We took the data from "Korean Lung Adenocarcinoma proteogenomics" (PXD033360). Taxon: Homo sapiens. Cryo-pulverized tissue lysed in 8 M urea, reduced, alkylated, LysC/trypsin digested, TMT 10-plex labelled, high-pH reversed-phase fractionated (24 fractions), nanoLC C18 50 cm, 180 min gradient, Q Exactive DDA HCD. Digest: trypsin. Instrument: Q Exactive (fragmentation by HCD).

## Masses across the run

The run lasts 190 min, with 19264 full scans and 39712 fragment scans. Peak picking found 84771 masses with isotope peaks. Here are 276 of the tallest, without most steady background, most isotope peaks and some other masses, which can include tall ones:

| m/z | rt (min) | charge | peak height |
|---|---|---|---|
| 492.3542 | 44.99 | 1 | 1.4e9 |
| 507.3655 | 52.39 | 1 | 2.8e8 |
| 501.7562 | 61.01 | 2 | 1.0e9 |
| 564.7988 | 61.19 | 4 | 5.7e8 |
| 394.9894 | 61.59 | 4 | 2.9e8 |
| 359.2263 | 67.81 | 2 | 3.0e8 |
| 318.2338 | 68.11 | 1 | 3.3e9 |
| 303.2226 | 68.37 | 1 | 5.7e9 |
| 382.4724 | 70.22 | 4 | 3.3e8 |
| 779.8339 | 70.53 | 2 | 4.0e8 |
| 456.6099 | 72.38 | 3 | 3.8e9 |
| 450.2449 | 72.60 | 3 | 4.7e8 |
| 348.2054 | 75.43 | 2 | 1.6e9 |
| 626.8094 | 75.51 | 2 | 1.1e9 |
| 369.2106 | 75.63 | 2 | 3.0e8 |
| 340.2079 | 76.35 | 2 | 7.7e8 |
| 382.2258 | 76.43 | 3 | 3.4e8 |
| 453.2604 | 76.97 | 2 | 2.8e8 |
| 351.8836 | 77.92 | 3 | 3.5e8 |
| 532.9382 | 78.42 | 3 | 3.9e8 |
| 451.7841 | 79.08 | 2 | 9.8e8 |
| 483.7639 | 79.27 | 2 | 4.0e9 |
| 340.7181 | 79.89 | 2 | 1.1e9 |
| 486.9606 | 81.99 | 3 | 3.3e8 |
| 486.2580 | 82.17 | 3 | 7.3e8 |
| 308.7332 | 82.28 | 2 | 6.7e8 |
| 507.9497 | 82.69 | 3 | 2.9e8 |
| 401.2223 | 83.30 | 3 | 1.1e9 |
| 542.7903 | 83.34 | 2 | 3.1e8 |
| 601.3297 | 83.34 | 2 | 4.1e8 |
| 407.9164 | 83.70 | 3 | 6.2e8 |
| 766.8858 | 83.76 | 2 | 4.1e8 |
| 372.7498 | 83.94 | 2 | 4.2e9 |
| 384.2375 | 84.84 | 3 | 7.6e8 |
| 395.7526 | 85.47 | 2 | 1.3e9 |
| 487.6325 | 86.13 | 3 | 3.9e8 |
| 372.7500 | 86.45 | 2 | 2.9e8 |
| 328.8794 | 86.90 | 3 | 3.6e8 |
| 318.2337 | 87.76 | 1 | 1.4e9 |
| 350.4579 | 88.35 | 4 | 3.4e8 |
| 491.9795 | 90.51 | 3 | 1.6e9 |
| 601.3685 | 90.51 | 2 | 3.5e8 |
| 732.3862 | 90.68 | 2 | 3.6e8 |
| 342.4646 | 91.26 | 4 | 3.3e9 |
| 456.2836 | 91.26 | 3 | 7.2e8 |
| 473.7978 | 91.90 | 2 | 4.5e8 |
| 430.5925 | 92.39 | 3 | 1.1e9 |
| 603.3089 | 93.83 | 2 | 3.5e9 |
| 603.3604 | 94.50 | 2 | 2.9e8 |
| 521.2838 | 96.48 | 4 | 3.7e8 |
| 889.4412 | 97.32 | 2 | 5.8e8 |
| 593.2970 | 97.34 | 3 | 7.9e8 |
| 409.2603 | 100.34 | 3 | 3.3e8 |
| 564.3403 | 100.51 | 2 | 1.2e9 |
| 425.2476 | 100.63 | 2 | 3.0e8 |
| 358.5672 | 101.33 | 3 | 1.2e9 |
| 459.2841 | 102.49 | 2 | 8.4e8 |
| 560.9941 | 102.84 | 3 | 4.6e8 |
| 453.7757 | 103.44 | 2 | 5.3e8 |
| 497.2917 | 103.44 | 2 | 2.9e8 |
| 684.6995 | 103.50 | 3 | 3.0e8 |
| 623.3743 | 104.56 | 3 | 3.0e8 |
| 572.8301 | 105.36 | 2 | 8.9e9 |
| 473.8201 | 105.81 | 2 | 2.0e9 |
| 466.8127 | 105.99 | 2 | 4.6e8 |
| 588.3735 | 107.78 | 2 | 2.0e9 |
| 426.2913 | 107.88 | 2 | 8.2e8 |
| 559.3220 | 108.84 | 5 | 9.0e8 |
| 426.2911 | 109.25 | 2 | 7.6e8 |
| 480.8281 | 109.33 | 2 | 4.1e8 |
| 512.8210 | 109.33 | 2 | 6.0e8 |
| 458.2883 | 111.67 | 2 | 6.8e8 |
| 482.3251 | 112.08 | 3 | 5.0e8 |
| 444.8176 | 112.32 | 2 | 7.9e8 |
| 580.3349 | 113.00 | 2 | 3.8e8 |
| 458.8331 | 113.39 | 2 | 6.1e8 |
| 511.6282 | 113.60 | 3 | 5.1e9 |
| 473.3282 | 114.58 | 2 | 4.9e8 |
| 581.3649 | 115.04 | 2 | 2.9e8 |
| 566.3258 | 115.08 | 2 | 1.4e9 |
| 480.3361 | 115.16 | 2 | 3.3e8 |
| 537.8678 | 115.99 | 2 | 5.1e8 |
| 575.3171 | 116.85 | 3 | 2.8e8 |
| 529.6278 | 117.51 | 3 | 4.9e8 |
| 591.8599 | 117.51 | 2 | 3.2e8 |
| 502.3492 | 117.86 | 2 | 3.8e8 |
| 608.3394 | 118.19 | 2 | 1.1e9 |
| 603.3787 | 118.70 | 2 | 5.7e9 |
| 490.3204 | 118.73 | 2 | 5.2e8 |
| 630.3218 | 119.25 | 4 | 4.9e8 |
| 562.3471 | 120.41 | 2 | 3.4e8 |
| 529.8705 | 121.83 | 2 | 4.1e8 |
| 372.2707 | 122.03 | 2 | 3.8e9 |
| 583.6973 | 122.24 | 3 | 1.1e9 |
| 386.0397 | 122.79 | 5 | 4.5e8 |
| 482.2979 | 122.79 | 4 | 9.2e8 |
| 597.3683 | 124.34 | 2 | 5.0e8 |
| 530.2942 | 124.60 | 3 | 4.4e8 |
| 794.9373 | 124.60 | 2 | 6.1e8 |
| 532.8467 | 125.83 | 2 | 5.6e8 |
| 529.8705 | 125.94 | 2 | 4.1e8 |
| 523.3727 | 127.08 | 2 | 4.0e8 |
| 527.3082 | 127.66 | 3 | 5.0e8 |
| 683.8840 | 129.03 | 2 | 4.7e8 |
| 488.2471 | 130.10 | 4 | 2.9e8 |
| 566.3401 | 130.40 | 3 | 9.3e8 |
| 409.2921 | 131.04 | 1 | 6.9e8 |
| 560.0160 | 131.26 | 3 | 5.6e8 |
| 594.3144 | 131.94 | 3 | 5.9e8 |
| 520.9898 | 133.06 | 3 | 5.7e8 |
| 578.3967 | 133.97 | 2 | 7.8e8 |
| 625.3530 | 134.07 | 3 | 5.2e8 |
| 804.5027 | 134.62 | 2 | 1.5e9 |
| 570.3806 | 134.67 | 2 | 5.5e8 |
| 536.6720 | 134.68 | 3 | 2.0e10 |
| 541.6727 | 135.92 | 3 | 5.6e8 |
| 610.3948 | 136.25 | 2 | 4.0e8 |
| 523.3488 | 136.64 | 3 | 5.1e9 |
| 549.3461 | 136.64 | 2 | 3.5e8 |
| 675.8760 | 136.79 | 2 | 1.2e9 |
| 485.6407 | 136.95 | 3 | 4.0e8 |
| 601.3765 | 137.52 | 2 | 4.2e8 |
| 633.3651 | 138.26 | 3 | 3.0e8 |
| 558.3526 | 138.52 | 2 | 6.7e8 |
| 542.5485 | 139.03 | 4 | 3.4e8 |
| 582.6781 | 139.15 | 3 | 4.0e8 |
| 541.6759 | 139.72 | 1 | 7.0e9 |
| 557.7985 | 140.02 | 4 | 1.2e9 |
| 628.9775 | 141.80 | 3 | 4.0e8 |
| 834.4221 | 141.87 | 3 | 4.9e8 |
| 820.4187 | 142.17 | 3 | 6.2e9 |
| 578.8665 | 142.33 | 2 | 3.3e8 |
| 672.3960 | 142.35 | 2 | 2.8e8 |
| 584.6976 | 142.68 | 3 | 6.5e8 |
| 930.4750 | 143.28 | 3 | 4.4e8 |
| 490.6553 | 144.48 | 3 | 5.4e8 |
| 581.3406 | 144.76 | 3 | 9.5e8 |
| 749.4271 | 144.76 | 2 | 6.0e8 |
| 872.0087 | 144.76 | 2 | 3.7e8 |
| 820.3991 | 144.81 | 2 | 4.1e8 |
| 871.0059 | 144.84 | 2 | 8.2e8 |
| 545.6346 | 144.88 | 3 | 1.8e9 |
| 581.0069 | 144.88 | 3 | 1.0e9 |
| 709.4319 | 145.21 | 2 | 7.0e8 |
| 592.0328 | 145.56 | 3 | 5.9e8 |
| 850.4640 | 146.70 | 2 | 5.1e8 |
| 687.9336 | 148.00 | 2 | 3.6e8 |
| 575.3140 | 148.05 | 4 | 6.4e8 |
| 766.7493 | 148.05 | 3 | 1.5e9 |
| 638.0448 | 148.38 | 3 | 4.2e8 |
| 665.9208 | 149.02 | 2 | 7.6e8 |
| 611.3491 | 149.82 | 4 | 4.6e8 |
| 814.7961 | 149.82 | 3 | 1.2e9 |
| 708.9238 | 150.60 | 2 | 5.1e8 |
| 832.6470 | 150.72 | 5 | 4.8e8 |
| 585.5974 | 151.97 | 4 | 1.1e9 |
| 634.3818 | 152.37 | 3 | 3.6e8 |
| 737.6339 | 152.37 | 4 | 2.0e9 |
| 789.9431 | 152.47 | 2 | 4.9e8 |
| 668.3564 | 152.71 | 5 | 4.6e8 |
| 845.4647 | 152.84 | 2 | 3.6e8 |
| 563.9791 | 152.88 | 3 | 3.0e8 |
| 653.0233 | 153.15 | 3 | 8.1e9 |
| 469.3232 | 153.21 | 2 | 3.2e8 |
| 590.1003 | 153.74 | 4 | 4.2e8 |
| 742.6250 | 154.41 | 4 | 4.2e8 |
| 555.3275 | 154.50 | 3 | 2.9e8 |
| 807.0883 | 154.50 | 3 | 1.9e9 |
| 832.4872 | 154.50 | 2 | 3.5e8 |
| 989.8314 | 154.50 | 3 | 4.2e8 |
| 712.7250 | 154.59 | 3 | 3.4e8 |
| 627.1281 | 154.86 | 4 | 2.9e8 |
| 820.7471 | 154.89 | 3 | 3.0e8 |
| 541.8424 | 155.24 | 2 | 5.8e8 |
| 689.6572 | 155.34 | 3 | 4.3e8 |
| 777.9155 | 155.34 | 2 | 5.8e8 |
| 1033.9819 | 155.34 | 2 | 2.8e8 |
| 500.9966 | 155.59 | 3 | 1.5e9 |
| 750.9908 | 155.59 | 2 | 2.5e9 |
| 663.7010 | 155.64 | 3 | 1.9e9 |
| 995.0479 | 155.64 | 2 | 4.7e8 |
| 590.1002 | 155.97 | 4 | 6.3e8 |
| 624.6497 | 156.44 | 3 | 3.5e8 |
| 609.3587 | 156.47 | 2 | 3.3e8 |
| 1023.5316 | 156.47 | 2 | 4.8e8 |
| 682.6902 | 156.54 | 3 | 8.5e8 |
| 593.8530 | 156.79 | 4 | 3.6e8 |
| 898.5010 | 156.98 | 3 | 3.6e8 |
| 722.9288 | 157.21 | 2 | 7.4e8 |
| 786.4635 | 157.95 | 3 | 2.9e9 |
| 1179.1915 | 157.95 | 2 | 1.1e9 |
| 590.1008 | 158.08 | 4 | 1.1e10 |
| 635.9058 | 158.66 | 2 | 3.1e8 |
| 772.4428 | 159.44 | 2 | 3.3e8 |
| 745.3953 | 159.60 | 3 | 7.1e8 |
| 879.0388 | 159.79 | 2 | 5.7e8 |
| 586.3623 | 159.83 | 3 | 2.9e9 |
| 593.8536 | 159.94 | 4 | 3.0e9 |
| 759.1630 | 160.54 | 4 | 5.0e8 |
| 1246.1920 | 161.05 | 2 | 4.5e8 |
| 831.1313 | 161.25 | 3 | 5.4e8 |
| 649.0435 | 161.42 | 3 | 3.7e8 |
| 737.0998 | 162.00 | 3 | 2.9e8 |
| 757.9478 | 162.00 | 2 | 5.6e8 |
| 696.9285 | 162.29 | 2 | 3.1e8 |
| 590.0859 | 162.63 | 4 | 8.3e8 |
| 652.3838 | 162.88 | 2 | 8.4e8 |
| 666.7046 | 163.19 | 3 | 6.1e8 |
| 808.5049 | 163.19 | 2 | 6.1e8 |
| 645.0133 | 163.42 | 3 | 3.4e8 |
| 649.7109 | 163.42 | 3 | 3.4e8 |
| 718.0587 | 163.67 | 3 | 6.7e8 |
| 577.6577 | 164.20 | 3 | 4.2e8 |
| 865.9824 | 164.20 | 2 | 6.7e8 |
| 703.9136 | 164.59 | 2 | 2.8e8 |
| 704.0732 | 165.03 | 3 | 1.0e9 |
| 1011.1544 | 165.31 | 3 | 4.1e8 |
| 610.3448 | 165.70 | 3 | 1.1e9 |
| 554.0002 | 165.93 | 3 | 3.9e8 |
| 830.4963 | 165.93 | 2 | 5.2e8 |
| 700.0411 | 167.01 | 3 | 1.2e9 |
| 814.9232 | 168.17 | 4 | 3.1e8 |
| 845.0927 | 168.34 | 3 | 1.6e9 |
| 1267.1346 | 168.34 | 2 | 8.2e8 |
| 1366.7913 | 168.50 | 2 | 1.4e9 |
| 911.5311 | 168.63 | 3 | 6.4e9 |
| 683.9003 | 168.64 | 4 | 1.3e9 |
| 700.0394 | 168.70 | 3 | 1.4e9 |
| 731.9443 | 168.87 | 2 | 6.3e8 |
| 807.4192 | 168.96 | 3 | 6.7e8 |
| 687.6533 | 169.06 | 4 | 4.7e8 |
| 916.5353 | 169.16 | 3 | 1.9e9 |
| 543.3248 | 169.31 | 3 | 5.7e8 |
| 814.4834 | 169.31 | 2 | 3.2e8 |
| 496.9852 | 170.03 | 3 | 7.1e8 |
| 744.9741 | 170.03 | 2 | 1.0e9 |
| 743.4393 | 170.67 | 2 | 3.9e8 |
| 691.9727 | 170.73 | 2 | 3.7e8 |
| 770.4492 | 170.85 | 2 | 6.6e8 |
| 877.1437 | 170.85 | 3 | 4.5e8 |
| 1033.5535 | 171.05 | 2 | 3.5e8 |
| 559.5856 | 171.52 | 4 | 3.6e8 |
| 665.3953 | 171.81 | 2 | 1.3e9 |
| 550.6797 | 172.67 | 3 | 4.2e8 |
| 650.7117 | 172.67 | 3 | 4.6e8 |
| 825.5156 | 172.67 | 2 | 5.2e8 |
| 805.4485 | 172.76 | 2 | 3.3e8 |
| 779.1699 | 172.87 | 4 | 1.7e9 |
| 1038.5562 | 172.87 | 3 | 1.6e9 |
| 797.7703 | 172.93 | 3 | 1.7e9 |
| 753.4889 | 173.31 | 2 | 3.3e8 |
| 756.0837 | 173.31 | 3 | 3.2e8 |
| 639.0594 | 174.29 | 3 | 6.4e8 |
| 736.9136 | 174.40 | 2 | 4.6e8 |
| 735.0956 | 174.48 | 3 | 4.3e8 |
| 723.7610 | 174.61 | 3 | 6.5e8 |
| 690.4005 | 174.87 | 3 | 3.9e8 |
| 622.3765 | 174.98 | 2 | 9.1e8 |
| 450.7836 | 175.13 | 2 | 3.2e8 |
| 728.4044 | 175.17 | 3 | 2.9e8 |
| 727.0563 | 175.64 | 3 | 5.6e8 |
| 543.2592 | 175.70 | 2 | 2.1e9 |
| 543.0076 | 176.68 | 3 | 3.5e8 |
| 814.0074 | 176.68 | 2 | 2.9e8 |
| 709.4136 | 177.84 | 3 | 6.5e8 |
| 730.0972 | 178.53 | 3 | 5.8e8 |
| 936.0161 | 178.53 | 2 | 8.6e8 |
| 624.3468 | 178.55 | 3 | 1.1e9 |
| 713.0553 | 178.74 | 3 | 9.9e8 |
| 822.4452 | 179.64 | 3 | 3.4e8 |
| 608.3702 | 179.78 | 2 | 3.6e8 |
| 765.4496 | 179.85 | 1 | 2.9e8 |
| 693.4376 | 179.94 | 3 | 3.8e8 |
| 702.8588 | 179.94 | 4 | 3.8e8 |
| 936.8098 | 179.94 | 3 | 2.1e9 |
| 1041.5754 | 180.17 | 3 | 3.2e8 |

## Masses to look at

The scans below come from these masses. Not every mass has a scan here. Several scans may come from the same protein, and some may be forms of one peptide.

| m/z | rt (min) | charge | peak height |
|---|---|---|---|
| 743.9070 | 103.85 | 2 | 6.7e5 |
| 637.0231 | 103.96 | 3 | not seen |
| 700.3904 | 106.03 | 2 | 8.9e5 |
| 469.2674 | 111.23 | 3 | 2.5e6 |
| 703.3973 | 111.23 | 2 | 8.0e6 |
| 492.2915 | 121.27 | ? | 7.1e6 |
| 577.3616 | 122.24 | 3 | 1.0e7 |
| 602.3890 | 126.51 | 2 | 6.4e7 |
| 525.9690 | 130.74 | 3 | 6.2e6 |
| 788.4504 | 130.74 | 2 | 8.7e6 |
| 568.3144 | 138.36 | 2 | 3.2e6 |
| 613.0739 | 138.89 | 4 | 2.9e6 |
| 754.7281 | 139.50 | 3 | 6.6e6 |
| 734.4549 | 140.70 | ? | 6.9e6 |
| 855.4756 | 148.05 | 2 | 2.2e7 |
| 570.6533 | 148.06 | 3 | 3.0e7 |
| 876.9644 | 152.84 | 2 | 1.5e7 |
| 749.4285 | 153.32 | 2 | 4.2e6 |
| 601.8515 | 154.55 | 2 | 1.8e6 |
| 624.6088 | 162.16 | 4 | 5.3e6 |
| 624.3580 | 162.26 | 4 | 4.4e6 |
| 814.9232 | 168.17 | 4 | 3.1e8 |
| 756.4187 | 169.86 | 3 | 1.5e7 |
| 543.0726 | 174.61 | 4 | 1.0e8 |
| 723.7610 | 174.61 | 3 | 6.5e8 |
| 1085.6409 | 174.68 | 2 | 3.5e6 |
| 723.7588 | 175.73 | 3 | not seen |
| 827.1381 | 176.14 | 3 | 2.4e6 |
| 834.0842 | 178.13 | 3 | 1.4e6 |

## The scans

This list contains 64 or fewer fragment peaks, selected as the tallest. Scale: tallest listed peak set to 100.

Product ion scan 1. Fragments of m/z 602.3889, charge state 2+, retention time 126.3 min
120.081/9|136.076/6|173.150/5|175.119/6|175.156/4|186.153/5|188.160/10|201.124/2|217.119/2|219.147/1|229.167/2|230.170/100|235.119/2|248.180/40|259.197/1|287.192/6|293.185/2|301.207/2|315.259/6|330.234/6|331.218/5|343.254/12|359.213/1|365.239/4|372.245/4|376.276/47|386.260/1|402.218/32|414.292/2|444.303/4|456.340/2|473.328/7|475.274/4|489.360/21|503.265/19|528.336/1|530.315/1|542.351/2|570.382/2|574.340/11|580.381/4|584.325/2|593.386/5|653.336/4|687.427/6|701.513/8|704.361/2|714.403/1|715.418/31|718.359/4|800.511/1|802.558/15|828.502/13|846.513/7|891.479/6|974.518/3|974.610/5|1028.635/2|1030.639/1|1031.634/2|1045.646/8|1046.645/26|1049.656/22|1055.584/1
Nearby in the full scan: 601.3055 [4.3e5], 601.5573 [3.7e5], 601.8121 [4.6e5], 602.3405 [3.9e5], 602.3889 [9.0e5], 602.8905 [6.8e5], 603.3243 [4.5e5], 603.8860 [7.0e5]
Peak identities:
mz,ion
376.276,y1
489.360,y2
701.513,y4
802.558,y5
287.192,b1
402.218,b2
503.265,b3
715.418,b5
828.502,b6
584.325,b4-H2O
259.197,a1
475.274,a3
687.427,a5
800.511,a6
593.386,precursor-H2O(2+)
230.170,tag ion
Ranking:
1) (tmt)-GDTVLLK(tmt) (outside chance)

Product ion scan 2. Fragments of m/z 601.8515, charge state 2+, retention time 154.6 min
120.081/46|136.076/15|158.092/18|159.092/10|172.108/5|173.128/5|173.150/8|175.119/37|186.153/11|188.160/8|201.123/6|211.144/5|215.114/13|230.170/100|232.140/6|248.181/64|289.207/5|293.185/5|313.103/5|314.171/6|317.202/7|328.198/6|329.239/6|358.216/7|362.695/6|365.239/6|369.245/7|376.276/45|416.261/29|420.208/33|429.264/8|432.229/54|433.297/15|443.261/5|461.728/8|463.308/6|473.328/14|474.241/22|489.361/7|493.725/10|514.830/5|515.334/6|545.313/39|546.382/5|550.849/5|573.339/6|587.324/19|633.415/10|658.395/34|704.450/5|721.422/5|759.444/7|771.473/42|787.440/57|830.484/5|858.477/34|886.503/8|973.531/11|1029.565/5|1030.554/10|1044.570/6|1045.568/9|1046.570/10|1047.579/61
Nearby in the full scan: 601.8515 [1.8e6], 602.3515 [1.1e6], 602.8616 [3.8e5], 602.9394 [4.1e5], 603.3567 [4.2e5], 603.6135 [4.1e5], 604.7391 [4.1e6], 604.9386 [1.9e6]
Peak identities:
mz,ion
175.119,y1
232.140,y2
416.261,y4
771.473,y7
886.503,y8
317.202,b1
432.229,b2
545.313,b3
658.395,b4
787.440,b5
858.477,b6
158.092,y1-NH3
215.114,y2-NH3
328.198,y3-NH3
289.207,a1
759.444,a5
830.484,a6
314.171,internal LEA
230.170,tag ion
Ranking:
1) (tmt)-SDILEALGR (secure)

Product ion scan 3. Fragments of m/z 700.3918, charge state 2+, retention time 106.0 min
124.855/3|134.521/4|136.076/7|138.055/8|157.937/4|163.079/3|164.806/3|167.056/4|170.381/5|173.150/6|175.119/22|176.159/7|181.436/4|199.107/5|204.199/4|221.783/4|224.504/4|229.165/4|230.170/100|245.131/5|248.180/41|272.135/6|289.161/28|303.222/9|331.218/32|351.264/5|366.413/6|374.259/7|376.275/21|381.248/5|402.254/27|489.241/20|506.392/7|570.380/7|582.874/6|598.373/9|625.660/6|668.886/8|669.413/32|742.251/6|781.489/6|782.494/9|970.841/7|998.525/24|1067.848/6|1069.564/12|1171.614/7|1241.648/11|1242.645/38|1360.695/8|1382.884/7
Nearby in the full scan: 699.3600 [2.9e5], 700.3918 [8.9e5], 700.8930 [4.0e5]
Peak identities:
mz,ion
175.119,y1
289.161,y2
489.241,y4
998.525,y9
1069.564,y10
331.218,b1
402.254,b2
598.373,b4
669.413,b5
782.494,b6
272.135,y2-NH3
303.222,a1
374.259,a2
570.380,a4
381.248,internal PVAL
230.170,tag ion
Ranking:
1) (tmt)-TAPVALEAENR (secure)

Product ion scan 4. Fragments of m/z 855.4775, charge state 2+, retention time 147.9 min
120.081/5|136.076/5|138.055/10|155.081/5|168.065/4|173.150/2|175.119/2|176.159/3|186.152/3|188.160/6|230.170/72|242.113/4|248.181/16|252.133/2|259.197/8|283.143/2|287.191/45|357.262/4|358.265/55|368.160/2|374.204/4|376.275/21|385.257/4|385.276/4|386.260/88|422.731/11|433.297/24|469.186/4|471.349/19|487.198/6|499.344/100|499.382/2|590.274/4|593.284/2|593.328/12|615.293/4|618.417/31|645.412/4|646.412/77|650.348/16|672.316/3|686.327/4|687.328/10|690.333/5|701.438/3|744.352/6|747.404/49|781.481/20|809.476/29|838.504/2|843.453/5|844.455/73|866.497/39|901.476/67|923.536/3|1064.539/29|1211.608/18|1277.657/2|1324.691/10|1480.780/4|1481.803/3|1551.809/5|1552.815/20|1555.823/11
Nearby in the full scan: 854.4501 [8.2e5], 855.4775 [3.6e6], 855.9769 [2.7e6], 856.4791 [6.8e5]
Peak identities:
mz,ion
376.275,y1
433.297,y2
593.328,y3
650.348,y4
747.404,y5
844.455,y6
422.731,y6(2+)
901.476,y7
1064.539,y8
1211.608,y9
1324.691,y10
287.191,b1
386.260,b2
499.344,b3
646.412,b4
809.476,b5
866.497,b6
1277.657,b10
259.197,a1
358.265,a2
471.349,a3
618.417,a4
781.481,a5
838.504,a6
155.081,internal GP
252.133,internal GPP
368.160,internal FYG
469.186,internal PPGC(cam)G
120.081,Imm-F
136.076,Imm-Y
230.170,tag ion
Ranking:
1) (tmt)-GVLFYGPPGC(cam)GK(tmt) (secure)

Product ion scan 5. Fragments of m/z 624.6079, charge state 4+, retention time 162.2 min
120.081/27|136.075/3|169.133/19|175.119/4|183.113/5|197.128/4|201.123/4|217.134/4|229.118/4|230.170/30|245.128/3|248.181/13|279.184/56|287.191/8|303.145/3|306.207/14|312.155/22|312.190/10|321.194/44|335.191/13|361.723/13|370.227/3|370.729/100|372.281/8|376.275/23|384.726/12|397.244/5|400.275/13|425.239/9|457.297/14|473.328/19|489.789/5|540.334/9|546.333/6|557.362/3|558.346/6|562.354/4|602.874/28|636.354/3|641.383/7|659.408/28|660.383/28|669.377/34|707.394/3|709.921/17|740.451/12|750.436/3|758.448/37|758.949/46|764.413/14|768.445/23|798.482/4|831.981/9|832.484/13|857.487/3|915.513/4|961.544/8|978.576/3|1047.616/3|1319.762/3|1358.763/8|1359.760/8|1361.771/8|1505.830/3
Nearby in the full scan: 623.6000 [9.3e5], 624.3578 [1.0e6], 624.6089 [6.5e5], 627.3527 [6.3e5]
Peak identities:
mz,ion
376.275,y1
562.354,y2
659.408,y3
978.576,y5
489.789,y5(2+)
546.333,y6(2+)
602.874,y7(2+)
1319.762,y8
660.383,y8(2+)
709.921,y9(2+)
758.448,y10(2+)
831.981,y11(2+)
287.191,b1
400.275,b2
457.297,b3
798.482,y4-NH3
961.544,y5-NH3
540.334,b4-CH4SO
669.377,b5-CH4SO
768.445,b6-CH4SO
915.513,b7-CH4SO
372.281,a2
312.155,internal PVD
425.239,internal PVDL
120.081,Imm-F
136.075,Imm-Y
230.170,tag ion
758.949,y10(2+) 13C
832.484,y11(2+) 13C
Ranking:
1) (tmt)-GLGM(ox)EVFPVDLIYRPWK(tmt) as its M+1 isotope (probable)

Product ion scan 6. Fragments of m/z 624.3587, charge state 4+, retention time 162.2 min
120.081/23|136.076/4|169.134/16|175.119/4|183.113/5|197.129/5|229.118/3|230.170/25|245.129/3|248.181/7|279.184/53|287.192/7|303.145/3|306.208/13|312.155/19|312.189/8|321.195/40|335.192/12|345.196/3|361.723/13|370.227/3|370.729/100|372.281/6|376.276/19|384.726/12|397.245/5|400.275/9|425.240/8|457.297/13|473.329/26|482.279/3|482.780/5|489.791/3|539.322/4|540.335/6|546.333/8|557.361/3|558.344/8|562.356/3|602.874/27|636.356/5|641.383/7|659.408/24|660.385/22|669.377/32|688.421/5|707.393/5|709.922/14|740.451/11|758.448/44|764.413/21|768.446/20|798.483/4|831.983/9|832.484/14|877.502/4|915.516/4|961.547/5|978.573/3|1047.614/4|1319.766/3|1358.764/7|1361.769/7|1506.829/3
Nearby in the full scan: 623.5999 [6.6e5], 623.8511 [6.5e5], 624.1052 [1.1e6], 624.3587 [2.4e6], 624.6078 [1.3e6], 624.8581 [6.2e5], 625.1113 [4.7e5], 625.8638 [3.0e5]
Peak identities:
mz,ion
376.276,y1
562.356,y2
659.408,y3
978.573,y5
489.791,y5(2+)
546.333,y6(2+)
602.874,y7(2+)
1319.766,y8
660.385,y8(2+)
709.922,y9(2+)
758.448,y10(2+)
831.983,y11(2+)
287.192,b1
400.275,b2
457.297,b3
798.483,y4-NH3
961.547,y5-NH3
540.335,b4-CH4SO
669.377,b5-CH4SO
768.446,b6-CH4SO
915.516,b7-CH4SO
372.281,a2
312.155,internal PVD
425.240,internal PVDL
120.081,Imm-F
136.076,Imm-Y
230.170,tag ion
832.484,y11(2+) 13C
Ranking:
1) (tmt)-GLGM(ox)EVFPVDLIYRPWK(tmt) (probable)

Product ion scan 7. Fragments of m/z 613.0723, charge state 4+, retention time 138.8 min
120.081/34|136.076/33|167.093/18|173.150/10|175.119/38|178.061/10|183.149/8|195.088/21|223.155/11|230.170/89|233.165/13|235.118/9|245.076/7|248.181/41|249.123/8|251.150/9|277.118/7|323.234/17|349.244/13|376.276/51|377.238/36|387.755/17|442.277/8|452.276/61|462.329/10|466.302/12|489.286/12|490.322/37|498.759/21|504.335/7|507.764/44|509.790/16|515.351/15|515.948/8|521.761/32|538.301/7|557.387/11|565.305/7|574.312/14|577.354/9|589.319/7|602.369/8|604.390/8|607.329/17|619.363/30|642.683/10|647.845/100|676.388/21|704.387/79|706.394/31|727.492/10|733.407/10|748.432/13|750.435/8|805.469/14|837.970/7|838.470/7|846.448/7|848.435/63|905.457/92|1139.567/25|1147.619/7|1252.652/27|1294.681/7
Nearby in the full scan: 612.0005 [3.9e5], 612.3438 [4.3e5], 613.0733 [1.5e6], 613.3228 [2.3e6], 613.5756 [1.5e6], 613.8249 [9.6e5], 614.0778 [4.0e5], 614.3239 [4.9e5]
Peak identities:
mz,ion
175.119,y1
323.234,y3(2+)
387.755,y4(2+)
452.276,y5(2+)
509.790,y6(2+)
1147.619,y7
574.312,y7(2+)
1294.681,y8
647.845,y8(2+)
704.387,y9(2+)
377.238,b1
490.322,b2
619.363,b3
676.388,b4
733.407,b5
848.435,b6
905.457,b7
521.761,b8(2+)
515.351,y2-NH3
565.305,y7-H2O(2+)
349.244,a1
462.329,a2
167.093,internal GH-CO
195.088,internal GH
223.155,internal HL-CO
245.076,internal ED
249.123,internal FE-CO
251.150,internal HL
277.118,internal FE
120.081,Imm-F
230.170,tag ion
Ranking:
1) (tmt)-FIEGGDGHLFEDEEIK(tmt)R (secure)

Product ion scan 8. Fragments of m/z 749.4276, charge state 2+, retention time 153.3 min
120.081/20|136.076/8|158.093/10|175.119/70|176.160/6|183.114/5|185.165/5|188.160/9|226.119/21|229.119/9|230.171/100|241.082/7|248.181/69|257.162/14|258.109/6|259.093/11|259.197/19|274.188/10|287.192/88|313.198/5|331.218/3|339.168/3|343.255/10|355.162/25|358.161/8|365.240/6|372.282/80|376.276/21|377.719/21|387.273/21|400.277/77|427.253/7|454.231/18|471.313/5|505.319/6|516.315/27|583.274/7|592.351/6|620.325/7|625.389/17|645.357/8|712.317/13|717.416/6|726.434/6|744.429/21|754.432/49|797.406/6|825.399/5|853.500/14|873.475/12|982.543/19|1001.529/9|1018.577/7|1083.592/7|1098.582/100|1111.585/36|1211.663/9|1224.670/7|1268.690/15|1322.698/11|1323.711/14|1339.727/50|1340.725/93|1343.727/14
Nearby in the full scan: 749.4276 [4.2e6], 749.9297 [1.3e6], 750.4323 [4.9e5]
Peak identities:
mz,ion
175.119,y1
274.188,y2
387.273,y3
516.315,y4
645.357,y5
744.429,y6
873.475,y7
1001.529,y8
1098.582,y9
1211.663,y10
287.192,b1
400.277,b2
625.389,b4
754.432,b5
853.500,b6
982.543,b7
1111.585,b8
1224.670,b9
158.093,y1-NH3
257.162,y2-NH3
259.197,a1
372.282,a2
726.434,a5
1083.592,a8
226.119,internal PQ
229.119,internal EV
241.082,internal EE-H2O
258.109,internal QE
259.093,internal EE
355.162,internal PQE
358.161,internal EVE
454.231,internal PQEV
583.274,internal PQEVE
712.317,internal PQEVEE
230.171,tag ion
Ranking:
1) (tmt)-GLPQEVEEIVR (secure)

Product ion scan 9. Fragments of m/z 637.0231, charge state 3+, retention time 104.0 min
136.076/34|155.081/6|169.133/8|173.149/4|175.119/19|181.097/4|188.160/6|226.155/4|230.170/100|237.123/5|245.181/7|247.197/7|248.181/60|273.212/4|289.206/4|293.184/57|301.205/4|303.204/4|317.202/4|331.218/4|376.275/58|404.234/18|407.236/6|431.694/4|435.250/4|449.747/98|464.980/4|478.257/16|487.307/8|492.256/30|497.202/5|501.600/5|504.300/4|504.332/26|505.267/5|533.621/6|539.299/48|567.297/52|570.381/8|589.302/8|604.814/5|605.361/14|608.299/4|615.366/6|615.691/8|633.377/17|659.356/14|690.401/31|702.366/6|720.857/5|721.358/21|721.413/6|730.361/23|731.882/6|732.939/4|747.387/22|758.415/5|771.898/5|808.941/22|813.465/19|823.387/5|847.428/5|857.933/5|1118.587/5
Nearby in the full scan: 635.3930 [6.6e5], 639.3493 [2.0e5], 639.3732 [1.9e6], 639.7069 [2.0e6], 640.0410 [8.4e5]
Peak identities: none made
Ranking: unassigned

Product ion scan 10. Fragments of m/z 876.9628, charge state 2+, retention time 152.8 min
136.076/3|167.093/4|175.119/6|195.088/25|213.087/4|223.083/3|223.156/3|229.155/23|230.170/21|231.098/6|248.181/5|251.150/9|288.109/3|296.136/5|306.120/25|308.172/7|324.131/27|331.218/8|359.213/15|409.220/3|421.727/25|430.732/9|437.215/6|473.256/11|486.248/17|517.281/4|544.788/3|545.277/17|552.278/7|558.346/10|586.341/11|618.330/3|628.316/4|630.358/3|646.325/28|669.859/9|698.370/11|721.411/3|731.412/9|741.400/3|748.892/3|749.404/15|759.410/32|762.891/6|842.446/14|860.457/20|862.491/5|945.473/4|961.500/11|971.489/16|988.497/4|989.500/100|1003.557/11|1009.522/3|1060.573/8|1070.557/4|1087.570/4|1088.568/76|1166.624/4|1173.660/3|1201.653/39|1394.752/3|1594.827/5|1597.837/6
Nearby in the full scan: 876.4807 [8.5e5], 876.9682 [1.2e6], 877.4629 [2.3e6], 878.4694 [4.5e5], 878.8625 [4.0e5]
Peak identities:
mz,ion
229.155,y2
552.278,y5
359.213,b1
545.277,b3
646.325,b4
759.410,b5
860.457,b6
989.500,b7
1088.568,b8
1201.653,b9
669.859,b10(2+)
698.370,b11(2+)
762.891,b12(2+)
628.316,b4-H2O
741.400,b5-H2O
842.446,b6-H2O
971.489,b7-H2O
1070.557,b8-H2O
331.218,a1
517.281,a3
618.330,a4
731.412,a5
961.500,a7
1060.573,a8
1173.660,a9
167.093,internal HG-CO
195.088,internal HG
213.087,internal ET-H2O
223.156,internal IH-CO
231.098,internal ET
251.150,internal IH
306.120,internal HGE-H2O
308.172,internal IHG
324.131,internal HGE
437.215,internal IHGE
230.170,tag ion
Ranking:
1) (tmt)-EGETITEVIHGEPI (secure)

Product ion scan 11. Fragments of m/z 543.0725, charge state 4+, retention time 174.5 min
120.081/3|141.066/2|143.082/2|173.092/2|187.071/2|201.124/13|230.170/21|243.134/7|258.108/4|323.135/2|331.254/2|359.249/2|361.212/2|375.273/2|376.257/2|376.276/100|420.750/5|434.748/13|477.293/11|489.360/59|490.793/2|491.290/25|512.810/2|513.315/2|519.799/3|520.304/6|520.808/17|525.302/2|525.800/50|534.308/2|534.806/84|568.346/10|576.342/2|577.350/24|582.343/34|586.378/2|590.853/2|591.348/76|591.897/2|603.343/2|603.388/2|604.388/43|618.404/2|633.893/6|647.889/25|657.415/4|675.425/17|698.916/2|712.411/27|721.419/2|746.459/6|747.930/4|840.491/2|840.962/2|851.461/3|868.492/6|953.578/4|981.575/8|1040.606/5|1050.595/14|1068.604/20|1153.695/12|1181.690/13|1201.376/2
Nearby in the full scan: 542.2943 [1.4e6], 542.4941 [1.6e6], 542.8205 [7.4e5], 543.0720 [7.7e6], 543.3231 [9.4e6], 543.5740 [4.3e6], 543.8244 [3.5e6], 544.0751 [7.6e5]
Peak identities:
mz,ion
376.276,y1
489.360,y2
604.388,y3
675.425,y4
746.459,y5
721.419,b4
361.212,b4(2+)
868.492,b5
434.748,b5(2+)
981.575,b6
491.290,b6(2+)
1068.604,b7
534.806,b7(2+)
1181.690,b8
591.348,b8(2+)
647.889,b9(2+)
712.411,b10(2+)
747.930,b11(2+)
840.962,b13(2+)
359.249,y1-NH3
586.378,y3-H2O
657.415,y4-H2O
603.343,b3-NH3
851.461,b5-NH3
1050.595,b7-H2O
525.800,b7-H2O(2+)
582.343,b8-H2O(2+)
840.491,a5
953.578,a6
1040.606,a7
1153.695,a8
143.082,internal AA
187.071,internal AD
201.124,internal LS
243.134,internal LE
258.108,internal AAD
120.081,Imm-F
230.170,tag ion
Ranking:
1) (tmt)-RFSTFLSLLEAADLK(tmt) (secure)

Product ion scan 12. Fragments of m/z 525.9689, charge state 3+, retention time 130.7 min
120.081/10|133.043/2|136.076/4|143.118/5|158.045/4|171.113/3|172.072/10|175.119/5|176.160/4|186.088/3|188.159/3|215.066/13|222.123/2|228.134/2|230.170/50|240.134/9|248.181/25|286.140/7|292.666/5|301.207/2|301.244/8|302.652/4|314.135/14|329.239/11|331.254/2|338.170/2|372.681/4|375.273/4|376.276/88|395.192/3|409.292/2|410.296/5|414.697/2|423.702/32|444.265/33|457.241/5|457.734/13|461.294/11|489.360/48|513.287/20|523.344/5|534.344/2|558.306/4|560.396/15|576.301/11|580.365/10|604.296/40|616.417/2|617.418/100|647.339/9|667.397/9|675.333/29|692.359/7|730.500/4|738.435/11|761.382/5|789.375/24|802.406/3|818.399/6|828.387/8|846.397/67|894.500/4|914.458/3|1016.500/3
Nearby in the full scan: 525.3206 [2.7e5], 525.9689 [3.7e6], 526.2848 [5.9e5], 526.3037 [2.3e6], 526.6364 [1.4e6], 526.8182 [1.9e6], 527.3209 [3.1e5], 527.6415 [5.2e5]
Peak identities:
mz,ion
376.276,y1
489.360,y2
560.396,y3
617.418,y4
730.500,y5
329.239,b1
444.265,b2
604.296,b3
675.333,b4
789.375,b5
846.397,b6
1016.500,b8
558.306,y9-NH3(2+)
828.387,b6-H2O
301.244,a1
576.301,a3
647.339,a4
761.382,a5
818.399,a6
143.118,internal GI-CO
171.113,internal GI
172.072,internal NG
186.088,internal AN
228.134,internal GIG
133.043,Imm-C(cam)
230.170,tag ion
Ranking:
1) (tmt)-VDC(cam)ANGIGALK(tmt) (secure)

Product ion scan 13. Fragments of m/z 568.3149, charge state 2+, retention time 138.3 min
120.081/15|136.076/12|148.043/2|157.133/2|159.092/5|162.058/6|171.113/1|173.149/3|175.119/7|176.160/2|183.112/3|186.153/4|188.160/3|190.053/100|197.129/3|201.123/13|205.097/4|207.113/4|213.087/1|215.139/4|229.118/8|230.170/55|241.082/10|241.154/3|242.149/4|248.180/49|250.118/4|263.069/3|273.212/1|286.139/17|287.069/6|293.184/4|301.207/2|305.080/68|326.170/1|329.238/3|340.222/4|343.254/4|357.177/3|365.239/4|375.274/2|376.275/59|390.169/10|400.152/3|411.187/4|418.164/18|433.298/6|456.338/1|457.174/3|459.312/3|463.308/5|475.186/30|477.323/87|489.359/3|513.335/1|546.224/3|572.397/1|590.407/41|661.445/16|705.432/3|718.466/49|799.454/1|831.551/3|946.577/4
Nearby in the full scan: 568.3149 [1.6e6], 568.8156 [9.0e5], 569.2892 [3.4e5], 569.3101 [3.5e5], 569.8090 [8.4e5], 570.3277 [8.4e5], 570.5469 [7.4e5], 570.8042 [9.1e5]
Peak identities:
mz,ion
376.275,y1
477.323,y2
590.407,y3
661.445,y4
718.466,y5
831.551,y6
946.577,y7
190.053,b1
305.080,b2
418.164,b3
475.186,b4
546.224,b5
459.312,y2-H2O
572.397,y3-H2O
241.082,b2-CH4SO
287.069,b2-H2O
400.152,b3-H2O
411.187,b4-CH4SO
457.174,b4-H2O
162.058,a1
390.169,a3
171.113,internal LG
197.129,internal IT-H2O
201.123,internal DL-CO
215.139,internal IT
229.118,internal DL
242.149,internal LGA
286.139,internal DLG
357.177,internal DLGA
230.170,tag ion
Ranking:
1) (ac)-M(ox)DLGAITK(tmt) (secure)

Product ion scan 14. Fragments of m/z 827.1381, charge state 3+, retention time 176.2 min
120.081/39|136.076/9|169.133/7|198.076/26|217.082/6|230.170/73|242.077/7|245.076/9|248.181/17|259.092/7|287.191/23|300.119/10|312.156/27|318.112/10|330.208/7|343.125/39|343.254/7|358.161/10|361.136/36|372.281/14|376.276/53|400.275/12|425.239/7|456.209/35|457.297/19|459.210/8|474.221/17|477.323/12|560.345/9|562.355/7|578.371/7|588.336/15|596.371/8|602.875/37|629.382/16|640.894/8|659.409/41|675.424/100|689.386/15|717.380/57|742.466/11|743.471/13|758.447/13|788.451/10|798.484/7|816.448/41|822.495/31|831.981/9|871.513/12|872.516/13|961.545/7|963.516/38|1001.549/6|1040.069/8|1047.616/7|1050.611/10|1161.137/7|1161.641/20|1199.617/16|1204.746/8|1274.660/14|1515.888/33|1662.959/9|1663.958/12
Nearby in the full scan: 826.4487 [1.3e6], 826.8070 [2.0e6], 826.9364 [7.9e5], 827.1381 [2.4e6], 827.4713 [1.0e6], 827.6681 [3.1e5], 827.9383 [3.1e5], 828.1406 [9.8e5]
Peak identities:
mz,ion
376.276,y1
562.355,y2
659.409,y3
330.208,y3(2+)
1204.746,y7
602.875,y7(2+)
1515.888,y10
758.447,y10(2+)
1662.959,y11
831.981,y11(2+)
1040.069,y15(2+)
287.191,b1
400.275,b2
457.297,b3
588.336,b4
717.380,b5
816.448,b6
963.516,b7
1274.660,b10
798.484,y4-NH3
961.545,y5-NH3
872.516,y12-H2O(2+)
372.281,a2
560.345,a4
689.386,a5
788.451,a6
312.156,internal PVD
318.112,internal GME
425.239,internal PVDL
120.081,Imm-F
136.076,Imm-Y
230.170,tag ion
1663.958,y11 13C
Ranking:
1) (tmt)-GLGMEVFPVDLIYRPWK(tmt) as its M+1 isotope (secure)

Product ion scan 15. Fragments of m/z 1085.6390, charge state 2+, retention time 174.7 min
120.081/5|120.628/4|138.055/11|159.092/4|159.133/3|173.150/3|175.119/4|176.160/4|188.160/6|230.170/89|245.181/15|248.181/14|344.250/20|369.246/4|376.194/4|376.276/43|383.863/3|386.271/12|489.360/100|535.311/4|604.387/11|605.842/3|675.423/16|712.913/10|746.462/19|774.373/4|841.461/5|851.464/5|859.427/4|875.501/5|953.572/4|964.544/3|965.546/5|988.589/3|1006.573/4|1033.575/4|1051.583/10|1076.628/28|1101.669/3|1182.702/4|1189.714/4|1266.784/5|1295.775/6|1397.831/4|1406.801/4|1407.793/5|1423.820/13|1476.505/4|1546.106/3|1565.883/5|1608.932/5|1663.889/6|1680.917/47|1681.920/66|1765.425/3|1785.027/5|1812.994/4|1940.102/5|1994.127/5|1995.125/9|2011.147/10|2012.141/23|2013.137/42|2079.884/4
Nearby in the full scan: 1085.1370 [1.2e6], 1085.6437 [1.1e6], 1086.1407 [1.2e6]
Peak identities:
mz,ion
376.276,y1
489.360,y2
604.387,y3
675.423,y4
746.462,y5
875.501,y6
988.589,y7
1101.669,y8
386.271,b1
1423.820,b10
1565.883,b12
1680.917,b13
851.464,b5-NH3
964.544,b6-NH3
1051.583,b7-NH3
1406.801,b10-NH3
1663.889,b13-NH3
1076.628,precursor-NH3(2+)
120.081,Imm-F
230.170,tag ion
965.546,b6-NH3 13C
1407.793,b10-NH3 13C
1681.920,b13 13C
Ranking:
1) (tmt)-RFSTFLSLLEAADLK(tmt) as its M+1 isotope (secure)

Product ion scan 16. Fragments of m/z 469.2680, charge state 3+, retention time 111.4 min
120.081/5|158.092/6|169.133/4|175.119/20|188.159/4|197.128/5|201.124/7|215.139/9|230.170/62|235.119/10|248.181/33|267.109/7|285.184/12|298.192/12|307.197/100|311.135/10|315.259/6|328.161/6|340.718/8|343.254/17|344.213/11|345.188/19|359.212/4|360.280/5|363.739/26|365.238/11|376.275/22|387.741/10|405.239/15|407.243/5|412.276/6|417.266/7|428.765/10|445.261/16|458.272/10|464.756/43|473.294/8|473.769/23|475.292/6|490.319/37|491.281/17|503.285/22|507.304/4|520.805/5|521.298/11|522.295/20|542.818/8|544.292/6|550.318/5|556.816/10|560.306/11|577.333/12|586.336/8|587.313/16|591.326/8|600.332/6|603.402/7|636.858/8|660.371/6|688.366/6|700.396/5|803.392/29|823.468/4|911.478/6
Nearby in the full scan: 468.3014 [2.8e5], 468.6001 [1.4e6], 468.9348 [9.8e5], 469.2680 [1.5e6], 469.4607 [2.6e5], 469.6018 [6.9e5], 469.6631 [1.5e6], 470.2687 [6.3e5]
Peak identities:
mz,ion
376.275,y1
490.319,y2
603.402,y3
343.254,b1
503.285,b2
560.306,b3
688.366,b4
803.392,b5
473.294,y2-NH3
315.259,a1
475.292,a2
660.371,a4
230.170,tag ion
Ranking:
1) (tmt)-LC(cam)GQDLNK(tmt) (secure)

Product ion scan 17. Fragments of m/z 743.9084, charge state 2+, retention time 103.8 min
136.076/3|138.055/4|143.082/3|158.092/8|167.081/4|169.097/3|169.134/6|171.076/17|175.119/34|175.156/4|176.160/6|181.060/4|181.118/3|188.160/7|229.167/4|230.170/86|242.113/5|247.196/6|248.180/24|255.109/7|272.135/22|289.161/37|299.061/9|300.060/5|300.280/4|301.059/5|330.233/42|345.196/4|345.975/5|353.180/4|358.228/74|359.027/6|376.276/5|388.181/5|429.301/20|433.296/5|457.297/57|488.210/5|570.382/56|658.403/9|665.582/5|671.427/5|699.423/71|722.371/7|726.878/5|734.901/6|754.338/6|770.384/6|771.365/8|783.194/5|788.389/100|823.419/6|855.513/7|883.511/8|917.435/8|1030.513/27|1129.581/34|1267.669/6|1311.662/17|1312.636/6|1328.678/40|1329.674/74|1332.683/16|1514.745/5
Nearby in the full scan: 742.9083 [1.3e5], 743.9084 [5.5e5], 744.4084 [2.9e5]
Peak identities:
mz,ion
175.119,y1
289.161,y2
788.389,y7
917.435,y8
1030.513,y9
1129.581,y10
358.228,b1
457.297,b2
570.382,b3
699.423,b4
883.511,b6
158.092,y1-NH3
272.135,y2-NH3
488.210,y4-NH3
770.384,y7-H2O
771.365,y7-NH3
330.233,a1
429.301,a2
671.427,a4
855.513,a6
734.901,precursor-H2O(2+)
230.170,tag ion
Ranking:
1) (tmt)-QVLEPSVSENR (secure)

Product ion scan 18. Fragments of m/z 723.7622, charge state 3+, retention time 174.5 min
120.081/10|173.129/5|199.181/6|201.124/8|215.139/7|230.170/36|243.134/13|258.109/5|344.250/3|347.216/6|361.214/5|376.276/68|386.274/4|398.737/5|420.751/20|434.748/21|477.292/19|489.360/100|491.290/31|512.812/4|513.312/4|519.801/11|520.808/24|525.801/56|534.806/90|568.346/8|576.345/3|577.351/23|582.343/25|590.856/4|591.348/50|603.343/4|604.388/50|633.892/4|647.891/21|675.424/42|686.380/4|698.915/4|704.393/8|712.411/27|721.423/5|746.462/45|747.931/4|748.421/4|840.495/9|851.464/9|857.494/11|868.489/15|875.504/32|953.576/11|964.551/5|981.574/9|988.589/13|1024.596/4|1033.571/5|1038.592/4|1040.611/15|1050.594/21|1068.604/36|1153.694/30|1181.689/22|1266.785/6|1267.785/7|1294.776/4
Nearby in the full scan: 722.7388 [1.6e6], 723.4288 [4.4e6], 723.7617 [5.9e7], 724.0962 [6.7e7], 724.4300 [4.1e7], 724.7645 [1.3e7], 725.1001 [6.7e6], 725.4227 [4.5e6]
Same neutral mass as scan 11, in a different charge state and at about the same time. Shared peaks include scan 11's b9(2+), b10(2+), b11(2+), y1, y2, y3, y4 and y5.
Peak identities:
mz,ion
376.276,y1
489.360,y2
604.388,y3
675.424,y4
746.462,y5
875.504,y6
988.589,y7
386.274,b1
721.423,b4
361.214,b4(2+)
868.489,b5
434.748,b5(2+)
981.574,b6
491.290,b6(2+)
1068.604,b7
534.806,b7(2+)
1181.689,b8
591.348,b8(2+)
1294.776,b9
647.891,b9(2+)
712.411,b10(2+)
747.931,b11(2+)
857.494,y6-H2O
603.343,b3-NH3
704.393,b4-NH3
851.464,b5-NH3
964.551,b6-NH3
1050.594,b7-H2O
525.801,b7-H2O(2+)
582.343,b8-H2O(2+)
840.495,a5
953.576,a6
1040.611,a7
1153.694,a8
1266.785,a9
173.129,internal LS-CO
201.124,internal LS
215.139,internal LE-CO
243.134,internal LE
258.109,internal AAD
120.081,Imm-F
230.170,tag ion
1267.785,a9 13C
Ranking:
1) (tmt)-RFSTFLSLLEAADLK(tmt) (secure)

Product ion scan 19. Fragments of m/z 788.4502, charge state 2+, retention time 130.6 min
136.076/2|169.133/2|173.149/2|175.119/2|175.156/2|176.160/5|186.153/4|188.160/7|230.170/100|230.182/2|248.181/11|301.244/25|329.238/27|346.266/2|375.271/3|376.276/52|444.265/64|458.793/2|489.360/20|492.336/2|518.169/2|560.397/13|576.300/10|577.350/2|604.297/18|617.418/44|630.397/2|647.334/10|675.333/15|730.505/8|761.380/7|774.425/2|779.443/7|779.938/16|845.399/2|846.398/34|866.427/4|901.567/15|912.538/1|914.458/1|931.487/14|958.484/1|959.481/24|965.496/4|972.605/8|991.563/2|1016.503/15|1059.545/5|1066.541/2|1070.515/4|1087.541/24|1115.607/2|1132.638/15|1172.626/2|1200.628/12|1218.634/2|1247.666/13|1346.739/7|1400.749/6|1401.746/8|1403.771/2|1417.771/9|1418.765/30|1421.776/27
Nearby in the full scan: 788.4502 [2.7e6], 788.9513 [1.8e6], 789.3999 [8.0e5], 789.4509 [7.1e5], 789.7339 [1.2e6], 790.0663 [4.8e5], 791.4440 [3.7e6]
The same neutral mass as scan 12, in a different charge state and at about the same time. Shared peaks include scan 12's b4, b6, b8, y1, y2, y3, y4 and y5.
Peak identities:
mz,ion
376.276,y1
489.360,y2
560.397,y3
617.418,y4
730.505,y5
901.567,y7
972.605,y8
1132.638,y9
1247.666,y10
329.238,b1
444.265,b2
604.297,b3
675.333,b4
846.398,b6
959.481,b7
1016.503,b8
1087.541,b9
1200.628,b10
1115.607,y9-NH3
1070.515,b9-NH3
301.244,a1
576.300,a3
647.334,a4
931.487,a7
1059.545,a9
1172.626,a10
779.443,precursor-H2O(2+)
779.938,precursor-NH3(2+)
230.170,tag ion
Ranking:
1) (tmt)-VDC(cam)ANGIGALK(tmt) (secure)

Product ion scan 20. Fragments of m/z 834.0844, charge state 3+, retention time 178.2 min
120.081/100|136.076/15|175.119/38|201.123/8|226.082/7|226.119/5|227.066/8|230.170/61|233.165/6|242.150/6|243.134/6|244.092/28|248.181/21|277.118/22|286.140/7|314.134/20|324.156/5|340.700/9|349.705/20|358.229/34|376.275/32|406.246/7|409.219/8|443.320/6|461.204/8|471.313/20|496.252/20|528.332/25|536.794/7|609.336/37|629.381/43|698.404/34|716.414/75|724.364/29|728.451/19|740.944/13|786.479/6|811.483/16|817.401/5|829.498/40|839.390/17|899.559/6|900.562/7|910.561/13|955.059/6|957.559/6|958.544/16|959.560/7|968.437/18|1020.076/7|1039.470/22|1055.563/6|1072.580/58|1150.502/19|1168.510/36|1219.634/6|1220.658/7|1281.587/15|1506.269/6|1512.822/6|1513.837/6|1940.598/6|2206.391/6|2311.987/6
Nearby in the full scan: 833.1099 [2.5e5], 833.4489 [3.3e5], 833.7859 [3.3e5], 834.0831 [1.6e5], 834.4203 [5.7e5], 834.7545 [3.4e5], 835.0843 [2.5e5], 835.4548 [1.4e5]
Peak identities:
mz,ion
175.119,y1
409.219,y3
496.252,y4
609.336,y5
724.364,y6
839.390,y7
968.437,y8
1039.470,y9
1168.510,y10
1281.587,y11
358.229,b1
471.313,b2
528.332,b3
629.381,b4
716.414,b5
829.498,b6
957.559,b7
1072.580,b8
1150.502,y10-H2O
698.404,b5-H2O
811.483,b6-H2O
1055.563,b8-NH3
443.320,a2
201.123,internal SI
242.150,internal IQ
243.134,internal IE
244.092,internal QD
120.081,Imm-F
230.170,tag ion
Ranking:
1) (tmt)-QIGTSIQDFIEAEDDLSSFR (secure)

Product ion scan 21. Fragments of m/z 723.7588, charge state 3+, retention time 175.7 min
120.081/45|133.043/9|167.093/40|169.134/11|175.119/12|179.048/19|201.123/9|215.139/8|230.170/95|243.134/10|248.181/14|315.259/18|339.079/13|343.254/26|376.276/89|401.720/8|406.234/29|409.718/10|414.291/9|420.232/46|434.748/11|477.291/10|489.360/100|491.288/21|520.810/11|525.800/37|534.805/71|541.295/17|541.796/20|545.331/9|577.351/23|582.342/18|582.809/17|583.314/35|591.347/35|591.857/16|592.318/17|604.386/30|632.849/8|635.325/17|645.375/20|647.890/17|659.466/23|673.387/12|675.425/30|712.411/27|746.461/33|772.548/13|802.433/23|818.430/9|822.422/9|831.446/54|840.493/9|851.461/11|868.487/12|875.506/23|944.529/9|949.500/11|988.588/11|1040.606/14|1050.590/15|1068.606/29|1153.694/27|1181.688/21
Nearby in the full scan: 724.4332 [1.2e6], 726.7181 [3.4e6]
Same neutral mass as scan 11, in a different charge state. The peaks in common include that scan's b8(2+), b9(2+), b10(2+), y1, y2, y3, y4 and y5.
Peak identities:
mz,ion
376.276,y1
489.360,y2
604.386,y3
675.425,y4
746.461,y5
875.506,y6
988.588,y7
868.487,b5
434.748,b5(2+)
491.288,b6(2+)
1068.606,b7
534.805,b7(2+)
1181.688,b8
591.347,b8(2+)
647.890,b9(2+)
712.411,b10(2+)
851.461,b5-NH3
1050.590,b7-H2O
525.800,b7-H2O(2+)
582.342,b8-H2O(2+)
840.493,a5
1040.606,a7
1153.694,a8
201.123,internal LS
215.139,internal LE-CO
243.134,internal LE
120.081,Imm-F
230.170,tag ion
Ranking:
1) (tmt)-RFSTFLSLLEAADLK(tmt) (secure)

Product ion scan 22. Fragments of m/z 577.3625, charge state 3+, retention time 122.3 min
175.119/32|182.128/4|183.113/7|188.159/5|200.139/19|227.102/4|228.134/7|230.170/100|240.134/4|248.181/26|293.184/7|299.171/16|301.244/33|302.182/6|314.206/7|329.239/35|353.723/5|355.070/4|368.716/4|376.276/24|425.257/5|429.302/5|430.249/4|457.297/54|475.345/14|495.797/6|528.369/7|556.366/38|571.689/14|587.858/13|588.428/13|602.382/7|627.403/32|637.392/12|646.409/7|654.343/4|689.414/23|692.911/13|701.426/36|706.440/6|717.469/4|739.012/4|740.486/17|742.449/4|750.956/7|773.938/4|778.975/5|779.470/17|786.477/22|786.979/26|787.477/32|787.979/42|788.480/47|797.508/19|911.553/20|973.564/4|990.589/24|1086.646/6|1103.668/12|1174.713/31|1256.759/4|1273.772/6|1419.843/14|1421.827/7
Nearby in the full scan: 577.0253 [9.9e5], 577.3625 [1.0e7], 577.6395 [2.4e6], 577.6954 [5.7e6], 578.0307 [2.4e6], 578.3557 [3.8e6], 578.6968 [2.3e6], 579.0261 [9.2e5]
Peak identities:
mz,ion
175.119,y1
706.440,y4
353.723,y4(2+)
990.589,y7
495.797,y7(2+)
1103.668,y8
1174.713,y9
587.858,y9(2+)
1273.772,y10
637.392,y10(2+)
701.426,y11(2+)
329.239,b1
457.297,b2
556.366,b3
627.403,b4
740.486,b5
797.508,b6
911.553,b7
602.382,y3-NH3
689.414,y4-NH3
973.564,y7-NH3
1086.646,y8-NH3
1256.759,y10-NH3
692.911,y11-NH3(2+)
301.244,a1
429.302,a2
528.369,a3
571.689,precursor-NH3(3+)
200.139,internal QV-CO
228.134,internal QV
299.171,internal QVA
230.170,tag ion
Ranking:
1) (tmt)-VQVALGNISSK(tmt)R (secure)

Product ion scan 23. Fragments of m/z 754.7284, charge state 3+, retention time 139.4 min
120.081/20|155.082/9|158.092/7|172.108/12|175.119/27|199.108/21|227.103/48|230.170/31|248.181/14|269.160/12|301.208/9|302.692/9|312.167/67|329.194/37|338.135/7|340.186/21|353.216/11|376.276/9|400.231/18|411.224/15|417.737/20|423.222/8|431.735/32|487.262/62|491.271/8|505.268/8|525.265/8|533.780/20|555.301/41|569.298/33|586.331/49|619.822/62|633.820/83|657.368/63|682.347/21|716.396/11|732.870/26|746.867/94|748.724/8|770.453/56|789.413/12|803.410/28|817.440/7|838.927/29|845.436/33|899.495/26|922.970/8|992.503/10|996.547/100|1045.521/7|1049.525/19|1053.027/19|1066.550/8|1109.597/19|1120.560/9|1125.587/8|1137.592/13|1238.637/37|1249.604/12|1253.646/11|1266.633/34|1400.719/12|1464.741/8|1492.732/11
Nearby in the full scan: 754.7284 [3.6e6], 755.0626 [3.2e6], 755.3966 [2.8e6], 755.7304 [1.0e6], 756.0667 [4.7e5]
Peak identities:
mz,ion
175.119,y1
329.194,y3
400.231,y4
487.262,y5
586.331,y6
657.368,y7
770.453,y8
899.495,y9
996.547,y10
1125.587,y11
1253.646,y13
1400.719,y14
301.208,b1
302.692,b3(2+)
431.735,b5(2+)
505.268,b6(2+)
1066.550,b7
533.780,b7(2+)
1137.592,b8
569.298,b8(2+)
1266.633,b9
633.820,b9(2+)
682.347,b10(2+)
1492.732,b11
746.867,b11(2+)
803.410,b12(2+)
838.927,b13(2+)
158.092,y1-NH3
312.167,y3-NH3
716.396,b4-NH3
845.436,b5-NH3
423.222,b5-NH3(2+)
992.503,b6-NH3
1049.525,b7-NH3
525.265,b7-NH3(2+)
1120.560,b8-NH3
1249.604,b9-NH3
922.970,b15-H2O(2+)
1109.597,a8
1238.637,a9
1464.741,a11
748.724,precursor-H2O(3+)
155.082,internal PG
199.108,internal EP-CO
227.103,internal EP
340.186,internal PEL
411.224,internal PELA
120.081,Imm-F
230.170,tag ion
Ranking:
1) (tmt)-AFREEFGAEPELAVSAPGR (secure)

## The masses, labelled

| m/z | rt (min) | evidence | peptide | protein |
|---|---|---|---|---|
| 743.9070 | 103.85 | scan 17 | (tmt)-QVLEPSVSENR | SYTL2 |
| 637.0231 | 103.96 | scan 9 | unknown | - |
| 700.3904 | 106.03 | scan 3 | (tmt)-TAPVALEAENR | SYTL2 (or a close relative) |
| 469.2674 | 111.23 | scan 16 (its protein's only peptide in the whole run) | (tmt)-LC(cam)GQDLNK(tmt) | DPAGT1 (rests on one peptide) |
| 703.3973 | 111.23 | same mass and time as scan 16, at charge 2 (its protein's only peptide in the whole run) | (tmt)-LC(cam)GQDLNK(tmt) | DPAGT1 (rests on one peptide) |
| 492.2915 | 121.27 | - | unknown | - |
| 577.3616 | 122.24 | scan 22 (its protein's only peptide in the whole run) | (tmt)-VQVALGNISSK(tmt)R | DCTN3 (rests on one peptide) |
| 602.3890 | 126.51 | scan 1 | (tmt)-GDTVLLK(tmt) (only a guess) | VCP (or a close relative), if the peptide is right |
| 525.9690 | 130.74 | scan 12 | (tmt)-VDC(cam)ANGIGALK(tmt) | PGM3 |
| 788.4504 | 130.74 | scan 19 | (tmt)-VDC(cam)ANGIGALK(tmt) | PGM3 |
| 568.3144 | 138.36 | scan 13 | (ac)-M(ox)DLGAITK(tmt) | PGM3 |
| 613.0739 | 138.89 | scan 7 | (tmt)-FIEGGDGHLFEDEEIK(tmt)R | POSTN |
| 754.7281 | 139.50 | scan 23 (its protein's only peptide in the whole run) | (tmt)-AFREEFGAEPELAVSAPGR | GALK1 (rests on one peptide) |
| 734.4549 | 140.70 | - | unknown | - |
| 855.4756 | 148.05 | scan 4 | (tmt)-GVLFYGPPGC(cam)GK(tmt) | VCP |
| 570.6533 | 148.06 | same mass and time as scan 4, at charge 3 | (tmt)-GVLFYGPPGC(cam)GK(tmt) | VCP |
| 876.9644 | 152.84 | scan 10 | (tmt)-EGETITEVIHGEPI | POSTN |
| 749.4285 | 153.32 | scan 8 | (tmt)-GLPQEVEEIVR | SYTL2 (or a close relative) |
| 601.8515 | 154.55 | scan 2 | (tmt)-SDILEALGR | POSTN |
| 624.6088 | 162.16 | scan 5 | (tmt)-GLGM(ox)EVFPVDLIYRPWK(tmt) as its M+1 isotope | CNOT1 |
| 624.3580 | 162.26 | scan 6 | (tmt)-GLGM(ox)EVFPVDLIYRPWK(tmt) | CNOT1 |
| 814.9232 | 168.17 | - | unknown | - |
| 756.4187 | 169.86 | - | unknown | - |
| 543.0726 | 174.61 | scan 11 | (tmt)-RFSTFLSLLEAADLK(tmt) | POSTN |
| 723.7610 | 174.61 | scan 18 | (tmt)-RFSTFLSLLEAADLK(tmt) | POSTN |
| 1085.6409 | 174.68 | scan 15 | (tmt)-RFSTFLSLLEAADLK(tmt) as its M+1 isotope | POSTN |
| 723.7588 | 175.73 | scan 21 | (tmt)-RFSTFLSLLEAADLK(tmt) | POSTN |
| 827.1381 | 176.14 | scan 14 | (tmt)-GLGMEVFPVDLIYRPWK(tmt) as its M+1 isotope | CNOT1 |
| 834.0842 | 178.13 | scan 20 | (tmt)-QIGTSIQDFIEAEDDLSSFR | POSTN |

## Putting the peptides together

- Scans 2, 7, 10, 11, 15, 18, 20 and 21: 5 peptides of Periostin (POSTN, Q15063). These scans cover residues 232-251, 257-265, 508-522, 716-729 and 790-806 of its 836 residues.
- Scans 3, 8 and 17: 3 peptides of Isoform 5 of Synaptotagmin-like protein 2 (SYTL2, Q9HCH5-7). These scans cover residues 192-202, 507-517 and 1081-1091 of its 1256 residues. 2 of the peptides could also come from a close relative.
- Scans 12, 13 and 19: 2 peptides of Phosphoacetylglucosamine mutase (PGM3, O95394). These scans cover residues 1-8 and 210-220 of its 542 residues.